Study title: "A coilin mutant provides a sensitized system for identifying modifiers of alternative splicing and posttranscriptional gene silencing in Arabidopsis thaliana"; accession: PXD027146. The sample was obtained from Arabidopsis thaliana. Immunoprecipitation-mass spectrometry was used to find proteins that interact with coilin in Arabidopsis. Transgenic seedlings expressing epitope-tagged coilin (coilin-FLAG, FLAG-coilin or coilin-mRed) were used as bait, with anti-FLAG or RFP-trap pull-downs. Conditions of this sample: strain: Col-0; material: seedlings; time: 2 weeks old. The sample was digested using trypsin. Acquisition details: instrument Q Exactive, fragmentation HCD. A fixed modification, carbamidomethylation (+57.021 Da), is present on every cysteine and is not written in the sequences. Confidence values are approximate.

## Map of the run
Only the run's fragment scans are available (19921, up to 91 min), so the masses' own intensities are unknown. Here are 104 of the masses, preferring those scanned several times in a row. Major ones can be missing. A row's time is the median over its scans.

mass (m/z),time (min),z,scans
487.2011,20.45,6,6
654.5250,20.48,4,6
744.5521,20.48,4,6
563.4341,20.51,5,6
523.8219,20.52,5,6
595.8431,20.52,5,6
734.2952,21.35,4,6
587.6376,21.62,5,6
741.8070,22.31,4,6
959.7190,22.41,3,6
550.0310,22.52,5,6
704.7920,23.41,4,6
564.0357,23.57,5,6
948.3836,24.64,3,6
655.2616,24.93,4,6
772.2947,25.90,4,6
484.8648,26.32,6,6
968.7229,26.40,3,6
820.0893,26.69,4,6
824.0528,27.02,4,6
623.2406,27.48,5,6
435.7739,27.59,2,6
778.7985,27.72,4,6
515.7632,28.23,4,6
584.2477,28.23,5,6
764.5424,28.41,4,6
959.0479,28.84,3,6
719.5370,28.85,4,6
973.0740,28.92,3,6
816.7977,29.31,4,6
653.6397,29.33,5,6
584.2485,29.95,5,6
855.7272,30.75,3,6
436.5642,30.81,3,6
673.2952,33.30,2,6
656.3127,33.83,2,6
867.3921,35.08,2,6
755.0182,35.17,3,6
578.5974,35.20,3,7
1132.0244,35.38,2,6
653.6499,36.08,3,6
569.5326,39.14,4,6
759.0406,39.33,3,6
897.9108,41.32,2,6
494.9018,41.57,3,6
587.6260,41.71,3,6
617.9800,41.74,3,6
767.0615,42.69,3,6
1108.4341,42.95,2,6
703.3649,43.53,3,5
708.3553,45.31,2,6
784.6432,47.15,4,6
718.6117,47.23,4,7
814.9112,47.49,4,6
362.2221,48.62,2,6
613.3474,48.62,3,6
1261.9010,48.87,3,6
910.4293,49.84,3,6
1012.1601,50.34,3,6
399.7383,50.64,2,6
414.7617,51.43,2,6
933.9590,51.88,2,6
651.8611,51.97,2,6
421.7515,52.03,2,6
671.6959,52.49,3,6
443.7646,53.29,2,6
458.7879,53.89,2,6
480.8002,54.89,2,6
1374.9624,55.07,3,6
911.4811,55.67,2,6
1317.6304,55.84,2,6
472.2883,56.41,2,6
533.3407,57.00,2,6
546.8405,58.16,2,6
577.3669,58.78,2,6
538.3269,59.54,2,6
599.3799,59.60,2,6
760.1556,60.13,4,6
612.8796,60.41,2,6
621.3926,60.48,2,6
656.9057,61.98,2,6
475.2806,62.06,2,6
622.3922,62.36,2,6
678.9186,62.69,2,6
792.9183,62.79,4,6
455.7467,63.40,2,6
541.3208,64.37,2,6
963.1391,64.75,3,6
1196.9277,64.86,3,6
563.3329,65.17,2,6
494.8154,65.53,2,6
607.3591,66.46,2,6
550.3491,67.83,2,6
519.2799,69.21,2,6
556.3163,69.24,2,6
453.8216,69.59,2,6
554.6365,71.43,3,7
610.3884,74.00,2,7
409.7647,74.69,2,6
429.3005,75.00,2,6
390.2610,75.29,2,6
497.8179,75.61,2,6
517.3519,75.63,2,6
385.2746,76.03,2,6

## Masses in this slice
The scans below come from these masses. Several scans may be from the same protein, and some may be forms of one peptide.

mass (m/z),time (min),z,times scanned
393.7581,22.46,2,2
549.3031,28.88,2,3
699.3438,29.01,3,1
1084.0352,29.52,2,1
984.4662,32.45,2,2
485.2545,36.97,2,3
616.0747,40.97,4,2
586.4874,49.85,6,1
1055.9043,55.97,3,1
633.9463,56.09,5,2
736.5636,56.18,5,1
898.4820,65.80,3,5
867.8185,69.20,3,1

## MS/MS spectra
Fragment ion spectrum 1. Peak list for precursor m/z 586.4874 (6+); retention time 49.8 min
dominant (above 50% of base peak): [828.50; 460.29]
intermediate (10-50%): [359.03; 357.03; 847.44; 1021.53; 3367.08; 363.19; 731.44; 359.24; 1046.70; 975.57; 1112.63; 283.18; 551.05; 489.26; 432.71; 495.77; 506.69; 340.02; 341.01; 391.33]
Sequences that fit:
  IVAISLDDPKAHLVNDVEDVEKHFPGTLTAIR picked at isotope +1: toss-up
  IVAISLDDPKAHLVN[Deamidated]DVEDVEKHFPGTLTAIR: long shot
Deamidation and a 13C precursor both add about 1 Da.
Fragment assignments (top candidate): {"359.24": "y3", "460.29": "y4", "731.44": "y7", "828.50": "y8", "975.57": "y9", "1112.63": "y10"}

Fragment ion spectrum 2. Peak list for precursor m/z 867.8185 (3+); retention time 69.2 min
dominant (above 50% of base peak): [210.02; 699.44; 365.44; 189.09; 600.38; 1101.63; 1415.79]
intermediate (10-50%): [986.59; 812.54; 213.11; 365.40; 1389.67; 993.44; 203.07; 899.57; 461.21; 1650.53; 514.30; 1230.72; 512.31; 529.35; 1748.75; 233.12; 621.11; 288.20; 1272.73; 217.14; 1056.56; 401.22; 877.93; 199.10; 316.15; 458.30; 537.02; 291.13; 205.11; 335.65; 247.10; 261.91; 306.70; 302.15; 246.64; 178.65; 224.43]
Sequences that fit:
  LMTDVPFGVLLSGGLDSSLVAAVALR: very likely
Fragment assignments: {"217.14": "a2", "288.20": "y2", "302.15": "internal PFG", "316.15": "internal TDV", "401.22": "internal VPFG", "461.21": "b4", "514.30": "internal PFGVL", "529.35": "y5", "600.38": "y6", "812.54": "y8", "899.57": "y9", "1101.63": "y11", "1415.79": "y15"}

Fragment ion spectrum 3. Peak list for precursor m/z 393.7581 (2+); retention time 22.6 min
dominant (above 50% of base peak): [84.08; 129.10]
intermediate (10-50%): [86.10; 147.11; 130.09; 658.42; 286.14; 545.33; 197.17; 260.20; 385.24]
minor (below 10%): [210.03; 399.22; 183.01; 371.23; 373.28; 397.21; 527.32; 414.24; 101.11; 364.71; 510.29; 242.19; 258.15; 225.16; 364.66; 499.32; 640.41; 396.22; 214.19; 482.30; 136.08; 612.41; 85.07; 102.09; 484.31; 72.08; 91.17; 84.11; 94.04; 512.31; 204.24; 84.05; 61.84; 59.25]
Sequences that fit:
  KIGDILK: near certain
Fragment assignments: {"84.08": "imm(K-NH3)", "86.10": "imm(L/I)", "101.11": "a1", "129.10": "y1-H2O", "130.09": "y1-NH3", "147.11": "y1", "214.19": "a2", "225.16": "b2-NH3", "242.19": "b2", "260.20": "y2", "286.14": "internal IGD", "373.28": "y3", "385.24": "precursor-NH3^2", "396.22": "b4-H2O", "397.21": "b4-NH3", "399.22": "internal IGDI", "414.24": "b4", "499.32": "a5", "510.29": "b5-NH3", "527.32": "b5", "545.33": "y5", "612.41": "a6", "640.41": "b6", "658.42": "y6"}

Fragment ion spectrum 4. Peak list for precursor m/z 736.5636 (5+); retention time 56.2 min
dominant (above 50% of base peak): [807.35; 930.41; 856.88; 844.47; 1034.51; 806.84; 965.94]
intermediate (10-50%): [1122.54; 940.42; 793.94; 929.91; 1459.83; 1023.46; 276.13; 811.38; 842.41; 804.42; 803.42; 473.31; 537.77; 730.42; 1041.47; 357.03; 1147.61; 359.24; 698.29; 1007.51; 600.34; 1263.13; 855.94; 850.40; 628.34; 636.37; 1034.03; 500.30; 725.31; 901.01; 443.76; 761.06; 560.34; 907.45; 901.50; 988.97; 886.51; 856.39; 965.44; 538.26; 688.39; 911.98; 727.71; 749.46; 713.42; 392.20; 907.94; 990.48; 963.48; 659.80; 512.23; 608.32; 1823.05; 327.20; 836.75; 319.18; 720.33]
Sequences that fit:
  TALHDCLETIDETLDELHETVEDLHLYPTKK: very likely
Fragment assignments: {"327.20": "internal PTK", "443.76": "y7^2", "473.31": "y4", "500.30": "y8^2", "512.23": "b9-H2O^2", "538.26": "b5", "608.32": "y15^3", "636.37": "y5", "698.29": "b6", "749.46": "y6", "761.06": "y19^3", "811.38": "b7", "842.41": "y21^3", "886.51": "y7", "911.98": "y15^2", "940.42": "b8", "1023.46": "b9-H2O", "1034.03": "y17^2", "1041.47": "b9", "1263.13": "y21^2"}

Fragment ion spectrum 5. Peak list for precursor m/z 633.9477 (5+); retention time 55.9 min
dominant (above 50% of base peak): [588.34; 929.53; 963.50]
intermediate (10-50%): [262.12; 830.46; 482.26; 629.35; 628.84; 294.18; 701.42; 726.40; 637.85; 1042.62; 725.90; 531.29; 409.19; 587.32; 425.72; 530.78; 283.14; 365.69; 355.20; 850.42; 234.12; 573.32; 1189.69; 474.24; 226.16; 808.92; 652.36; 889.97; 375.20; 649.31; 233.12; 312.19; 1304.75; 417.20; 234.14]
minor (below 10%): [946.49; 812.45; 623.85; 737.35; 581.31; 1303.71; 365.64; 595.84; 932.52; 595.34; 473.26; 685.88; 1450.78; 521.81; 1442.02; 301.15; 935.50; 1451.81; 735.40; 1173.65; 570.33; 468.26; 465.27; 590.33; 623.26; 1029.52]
Sequences that fit:
  KVSPWHDIPLTLGDGVFNFIVEIPKESK: near certain
Fragment assignments: {"226.16": "internal PK", "234.12": "internal FN-CO", "234.14": "y2", "262.12": "internal FN", "294.18": "internal PLT-H2O", "312.19": "internal PLT", "355.20": "internal PKE", "375.20": "internal NFI", "409.19": "internal FNF", "417.20": "b7-NH3^2", "425.72": "b7^2", "465.27": "y8^2", "473.26": "y4-H2O", "482.26": "b8^2", "521.81": "y9^2", "530.78": "b9^2", "531.29": "b9^2 13C", "570.33": "y5-H2O", "581.31": "b5-NH3", "587.32": "b10^2", "588.34": "y5", "595.34": "y10^2", "595.84": "y10^2 13C", "628.84": "b11-H2O^2", "629.35": "b11-H2O^2 13C", "637.85": "b11^2", "649.31": "internal PWHDI", "652.36": "y11^2", "685.88": "b12-NH3^2", "701.42": "y6", "725.90": "y12^2", "726.40": "y12^2 13C", "735.40": "b6", "808.92": "b15^2", "812.45": "y7-H2O", "830.46": "y7", "850.42": "b7", "889.97": "y16^2", "929.53": "y8", "935.50": "a8", "946.49": "b8-NH3", "963.50": "b8", "1042.62": "y9", "1173.65": "b10", "1189.69": "y10", "1303.71": "y11", "1450.78": "y12"}

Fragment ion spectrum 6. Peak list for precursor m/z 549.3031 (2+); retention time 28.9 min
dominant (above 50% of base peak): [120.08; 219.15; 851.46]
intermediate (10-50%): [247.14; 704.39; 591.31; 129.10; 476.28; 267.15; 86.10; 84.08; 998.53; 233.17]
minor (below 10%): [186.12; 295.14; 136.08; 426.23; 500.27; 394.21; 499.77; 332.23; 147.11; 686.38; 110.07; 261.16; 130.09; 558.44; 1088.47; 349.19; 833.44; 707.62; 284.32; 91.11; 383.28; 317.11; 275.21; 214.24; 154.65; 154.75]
Sequences that fit:
  VFFLDGSGKK: near certain
Fragment assignments: {"84.08": "imm(K-NH3)", "86.10": "imm(L/I)", "120.08": "imm(F)", "129.10": "y1-H2O", "130.09": "y1-NH3", "147.11": "y1", "186.12": "internal GK", "219.15": "a2", "233.17": "internal FL-CO", "247.14": "b2", "261.16": "internal FL", "267.15": "internal FF-CO", "275.21": "y2", "295.14": "internal FF", "317.11": "internal DGSG", "332.23": "y3", "394.21": "b3", "426.23": "y8^2", "476.28": "y5", "499.77": "y9^2", "500.27": "y9^2 13C", "591.31": "y6", "686.38": "y7-H2O", "704.39": "y7", "851.46": "y8", "998.53": "y9"}

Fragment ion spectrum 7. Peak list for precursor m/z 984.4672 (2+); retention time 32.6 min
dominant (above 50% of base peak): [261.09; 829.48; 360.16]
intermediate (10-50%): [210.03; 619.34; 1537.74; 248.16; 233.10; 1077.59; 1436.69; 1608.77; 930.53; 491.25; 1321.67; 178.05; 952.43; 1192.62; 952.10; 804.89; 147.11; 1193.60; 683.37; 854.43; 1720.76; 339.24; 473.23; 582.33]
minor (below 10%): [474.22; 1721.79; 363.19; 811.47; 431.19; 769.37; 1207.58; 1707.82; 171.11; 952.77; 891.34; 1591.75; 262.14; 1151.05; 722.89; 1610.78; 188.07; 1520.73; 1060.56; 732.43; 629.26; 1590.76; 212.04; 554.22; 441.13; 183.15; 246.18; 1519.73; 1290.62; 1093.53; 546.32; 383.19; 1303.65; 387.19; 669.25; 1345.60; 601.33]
Sequences that fit:
  MEVATDEDFTPIKQDTK: near certain
Fragment assignments: {"147.11": "y1", "171.11": "internal VA", "233.10": "a2", "248.16": "y2", "261.09": "b2", "339.24": "internal PIK", "360.16": "b3", "363.19": "y3", "387.19": "internal VATD", "431.19": "b4", "473.23": "y4-H2O", "474.22": "y4-NH3", "491.25": "y4", "582.33": "internal PIKQD", "601.33": "y5-H2O", "619.34": "y5", "629.26": "b6-H2O", "683.37": "internal PIKQDT", "732.43": "y6", "769.37": "y13^2", "804.89": "y14^2", "811.47": "y7-H2O", "829.48": "y7", "854.43": "y15^2", "891.34": "b8", "930.53": "y8", "1060.56": "y9-NH3", "1077.59": "y9", "1192.62": "y10", "1303.65": "y11-H2O", "1321.67": "y11", "1436.69": "y12", "1519.73": "y13-H2O", "1520.73": "y13-NH3", "1537.74": "y13", "1590.76": "y14-H2O", "1591.75": "y14-NH3", "1608.77": "y14", "1707.82": "y15", "1720.76": "b15"}

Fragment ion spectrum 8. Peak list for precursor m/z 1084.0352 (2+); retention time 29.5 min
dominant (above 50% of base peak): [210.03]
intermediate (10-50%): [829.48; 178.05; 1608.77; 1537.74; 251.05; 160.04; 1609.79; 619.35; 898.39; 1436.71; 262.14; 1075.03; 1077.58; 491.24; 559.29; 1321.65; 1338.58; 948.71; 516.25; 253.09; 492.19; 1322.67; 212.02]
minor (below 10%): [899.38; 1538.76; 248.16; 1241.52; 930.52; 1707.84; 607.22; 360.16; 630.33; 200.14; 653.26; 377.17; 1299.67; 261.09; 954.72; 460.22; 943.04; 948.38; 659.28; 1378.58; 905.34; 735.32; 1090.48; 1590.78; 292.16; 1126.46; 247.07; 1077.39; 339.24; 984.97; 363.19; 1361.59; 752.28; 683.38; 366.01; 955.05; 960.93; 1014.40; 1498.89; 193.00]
Compared with scan 7, the neutral mass is about 199.14 Da heavier. Recurring here: that scan's y7, y8, y9, y11, y12, y13, y14 and y15. Shifted by that mass: that scan's b2 to 460.22 (b4 here), b3 to 559.29 (b5 here), b4 to 630.33 (b6 here), b8 to 1090.48 (b10 here).
Sequences that fit:
  AKMEVATDEDFTPIKQDTK: near certain
Fragment assignments: {"200.14": "b2", "248.16": "y2", "339.24": "internal PIK", "360.16": "internal MEV", "363.19": "y3", "460.22": "b4", "491.24": "y4", "559.29": "b5", "619.35": "y5", "630.33": "b6", "829.48": "y7", "930.52": "y8", "1075.03": "precursor-H2O^2", "1077.58": "y9", "1090.48": "b10", "1321.65": "y11", "1338.58": "b12", "1436.71": "y12", "1537.74": "y13", "1590.78": "y14-H2O", "1608.77": "y14", "1707.84": "y15"}

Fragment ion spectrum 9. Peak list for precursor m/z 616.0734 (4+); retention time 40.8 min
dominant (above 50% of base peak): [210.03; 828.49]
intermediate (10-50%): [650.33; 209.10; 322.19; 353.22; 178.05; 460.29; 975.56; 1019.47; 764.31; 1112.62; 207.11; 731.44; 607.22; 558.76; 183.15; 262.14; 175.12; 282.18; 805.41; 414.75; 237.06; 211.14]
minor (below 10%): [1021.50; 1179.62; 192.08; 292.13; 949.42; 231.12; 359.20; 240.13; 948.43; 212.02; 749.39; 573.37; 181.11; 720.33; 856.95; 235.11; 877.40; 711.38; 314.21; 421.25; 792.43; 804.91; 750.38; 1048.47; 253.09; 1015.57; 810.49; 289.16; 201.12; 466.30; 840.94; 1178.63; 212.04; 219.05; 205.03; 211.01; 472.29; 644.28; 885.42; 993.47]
Sequences that fit:
  AHLVNDVEDVEKHFPGTLTAIR: near certain
Fragment assignments: {"175.12": "y1", "181.11": "a2", "209.10": "b2", "322.19": "b3", "414.75": "y8^2", "421.25": "b4", "460.29": "y4", "573.37": "y5", "650.33": "b6", "731.44": "y7", "749.39": "b7", "792.43": "y14^2", "810.49": "y8-H2O", "828.49": "y8", "856.95": "y15^2", "975.56": "y9", "993.47": "b9", "1112.62": "y10"}

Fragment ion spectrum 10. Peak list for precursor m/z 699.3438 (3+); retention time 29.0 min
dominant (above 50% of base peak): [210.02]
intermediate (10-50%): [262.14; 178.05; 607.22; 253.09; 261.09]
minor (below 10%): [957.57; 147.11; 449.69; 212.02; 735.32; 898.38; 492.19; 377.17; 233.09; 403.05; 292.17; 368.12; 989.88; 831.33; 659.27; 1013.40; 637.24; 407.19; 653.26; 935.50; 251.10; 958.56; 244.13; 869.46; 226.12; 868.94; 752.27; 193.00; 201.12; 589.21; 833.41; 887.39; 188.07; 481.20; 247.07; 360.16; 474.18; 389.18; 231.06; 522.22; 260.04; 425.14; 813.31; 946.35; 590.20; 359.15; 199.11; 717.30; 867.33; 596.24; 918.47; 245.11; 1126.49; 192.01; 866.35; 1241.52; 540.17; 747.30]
Compared with scan 7, this peptide measures about 128.09 Da heavier. The peaks in common include scan 7's b2, b3 and y1. Shifted by that mass, divided by the ion's charge: that scan's y7 to 957.57 (y8 here), y13^2 to 833.41 (y14^2 here), y14^2 to 868.94 (y15^2 here), y15^2 to 918.47 (y16^2 here).
Sequences that fit:
  MEVATDEDFTPIKQDTKK: very likely
Fragment assignments: {"147.11": "y1", "233.09": "a2", "261.09": "b2", "360.16": "b3", "833.41": "y14^2", "868.94": "y15^2", "918.47": "y16^2", "957.57": "y8"}

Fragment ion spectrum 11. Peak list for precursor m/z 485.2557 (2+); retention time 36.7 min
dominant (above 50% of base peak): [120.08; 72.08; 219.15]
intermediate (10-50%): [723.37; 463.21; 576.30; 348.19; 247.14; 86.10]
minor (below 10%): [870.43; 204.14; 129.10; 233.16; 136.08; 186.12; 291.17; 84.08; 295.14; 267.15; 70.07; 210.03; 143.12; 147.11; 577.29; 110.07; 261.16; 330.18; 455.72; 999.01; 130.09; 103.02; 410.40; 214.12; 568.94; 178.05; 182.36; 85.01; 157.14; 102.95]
Compared with scan 6, this peptide measures about 128.09 Da lighter. Recurring here: that scan's b2 and y1. Moved by the same mass: scan 6's y3 to 204.14 (y2 here), y5 to 348.19 (y4 here), y6 to 463.21 (y5 here), y7 to 576.30 (y6 here), y8 to 723.37 (y7 here).
Sequences that fit:
  VFFLDGSGK: near certain
Fragment assignments: {"72.08": "imm(V)", "84.08": "imm(K-NH3)", "86.10": "imm(L/I)", "120.08": "imm(F)", "129.10": "y1-H2O", "130.09": "y1-NH3", "147.11": "y1", "186.12": "y2-H2O", "204.14": "y2", "219.15": "a2", "233.16": "internal FL-CO", "247.14": "b2", "261.16": "internal FL", "267.15": "internal FF-CO", "291.17": "y3", "295.14": "internal FF", "330.18": "y4-H2O", "348.19": "y4", "463.21": "y5", "576.30": "y6", "723.37": "y7", "870.43": "y8"}

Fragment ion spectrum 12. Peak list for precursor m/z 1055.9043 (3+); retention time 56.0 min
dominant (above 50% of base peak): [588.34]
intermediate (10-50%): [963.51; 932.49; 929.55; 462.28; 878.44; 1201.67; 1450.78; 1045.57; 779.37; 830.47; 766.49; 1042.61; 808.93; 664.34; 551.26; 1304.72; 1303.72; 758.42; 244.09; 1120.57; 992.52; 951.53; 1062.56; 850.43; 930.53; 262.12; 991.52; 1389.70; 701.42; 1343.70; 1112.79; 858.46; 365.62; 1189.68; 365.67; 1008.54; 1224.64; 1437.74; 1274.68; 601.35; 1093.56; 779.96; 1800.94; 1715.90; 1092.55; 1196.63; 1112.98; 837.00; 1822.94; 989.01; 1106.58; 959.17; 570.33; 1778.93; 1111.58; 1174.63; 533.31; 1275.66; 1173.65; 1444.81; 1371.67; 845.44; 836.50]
The same neutral mass as scan 5, at another charge and at about the same time. The peaks in common include that scan's y5, y6, y7, y8, y9, y10, y11 and y12.
Sequences that fit:
  KVSPWHDIPLTLGDGVFNFIVEIPKESK: near certain
Fragment assignments: {"262.12": "internal FN", "570.33": "y5-H2O", "588.34": "y5", "701.42": "y6", "808.93": "b15^2", "830.47": "y7", "850.43": "b7", "858.46": "b16^2", "929.55": "y8", "963.51": "b8", "989.01": "b18^2", "1042.61": "y9", "1062.56": "b19^2", "1173.65": "b10", "1189.68": "y10", "1224.64": "b22-NH3^2", "1274.68": "b11", "1275.66": "y23-H2O^2", "1303.72": "y11", "1304.72": "y11 13C", "1444.81": "b13", "1450.78": "y12", "1715.90": "b16", "1778.93": "y16"}

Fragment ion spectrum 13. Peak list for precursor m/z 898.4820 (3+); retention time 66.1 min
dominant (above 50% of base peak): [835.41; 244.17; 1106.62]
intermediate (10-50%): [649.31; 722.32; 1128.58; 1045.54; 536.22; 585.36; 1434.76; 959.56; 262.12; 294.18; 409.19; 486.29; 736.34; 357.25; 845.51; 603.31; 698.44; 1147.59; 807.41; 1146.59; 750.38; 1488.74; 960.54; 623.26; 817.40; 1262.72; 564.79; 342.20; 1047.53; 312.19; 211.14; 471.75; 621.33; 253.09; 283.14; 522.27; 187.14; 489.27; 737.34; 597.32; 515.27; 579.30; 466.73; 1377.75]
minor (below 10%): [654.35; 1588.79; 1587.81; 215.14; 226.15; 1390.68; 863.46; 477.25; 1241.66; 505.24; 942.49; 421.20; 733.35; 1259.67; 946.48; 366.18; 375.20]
Sequences that fit:
  VSPWHDIPLTLGDGVFNFIVEIPK: near certain
Fragment assignments: {"187.14": "internal LT-CO", "211.14": "internal IP", "215.14": "internal LT", "226.15": "y2-H2O", "244.17": "y2", "253.09": "internal HD", "262.12": "internal FN", "294.18": "internal PLT-H2O", "312.19": "internal PLT", "342.20": "internal IVE", "357.25": "y3", "366.18": "internal HDI", "375.20": "internal NFI", "409.19": "internal FNF", "421.20": "internal PWH", "466.73": "b8^2", "486.29": "y4", "489.27": "internal FIVE", "522.27": "internal FNFI", "536.22": "internal PWHD", "564.79": "b10-H2O^2", "585.36": "y5", "597.32": "internal PLTLGD", "621.33": "b11-H2O^2", "649.31": "internal PWHDI", "698.44": "y6", "722.32": "b6", "807.41": "a7", "817.40": "b7-H2O", "835.41": "b7", "845.51": "y7", "959.56": "y8", "1045.54": "b9", "1106.62": "y9", "1128.58": "b10-H2O", "1146.59": "b10", "1147.59": "b10 13C", "1241.66": "b11-H2O", "1259.67": "b11", "1262.72": "y11", "1377.75": "y12", "1434.76": "y13", "1488.74": "b14", "1587.81": "b15"}

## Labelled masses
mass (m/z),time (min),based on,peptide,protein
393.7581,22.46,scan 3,KIGDILK,PPA6 (or a close relative)
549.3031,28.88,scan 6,VFFLDGSGKK,PPA6
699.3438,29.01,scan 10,MEVATDEDFTPIKQDTKK,PPA6
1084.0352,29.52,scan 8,AKMEVATDEDFTPIKQDTK,PPA6
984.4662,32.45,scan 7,MEVATDEDFTPIKQDTK,PPA6
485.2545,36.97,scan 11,VFFLDGSGK,PPA6
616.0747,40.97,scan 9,AHLVNDVEDVEKHFPGTLTAIR,PPA6
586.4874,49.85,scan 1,IVAISLDDPKAHLVNDVEDVEKHFPGTLTAIR picked at isotope +1 (uncertain),"PPA6, if the peptide is right"
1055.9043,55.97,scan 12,KVSPWHDIPLTLGDGVFNFIVEIPKESK,PPA6
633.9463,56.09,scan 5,KVSPWHDIPLTLGDGVFNFIVEIPKESK,PPA6
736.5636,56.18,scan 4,TALHDCLETIDETLDELHETVEDLHLYPTKK,PME3
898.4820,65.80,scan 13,VSPWHDIPLTLGDGVFNFIVEIPK,PPA6
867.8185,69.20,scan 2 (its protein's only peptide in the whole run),LMTDVPFGVLLSGGLDSSLVAAVALR,ASN2 (rests on one peptide)

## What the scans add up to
- Scans 3, 5, 6, 7, 8, 9, 10, 11, 12 and 13: 9 peptides of Soluble inorganic pyrophosphatase 6, chloroplastic (PPA6, Q9LXC9). These scans cover residues 80-136, 188-194 and 223-244 of its 300 residues. 1 of the peptides could also come from a close relative. Scan 1 may belong here too.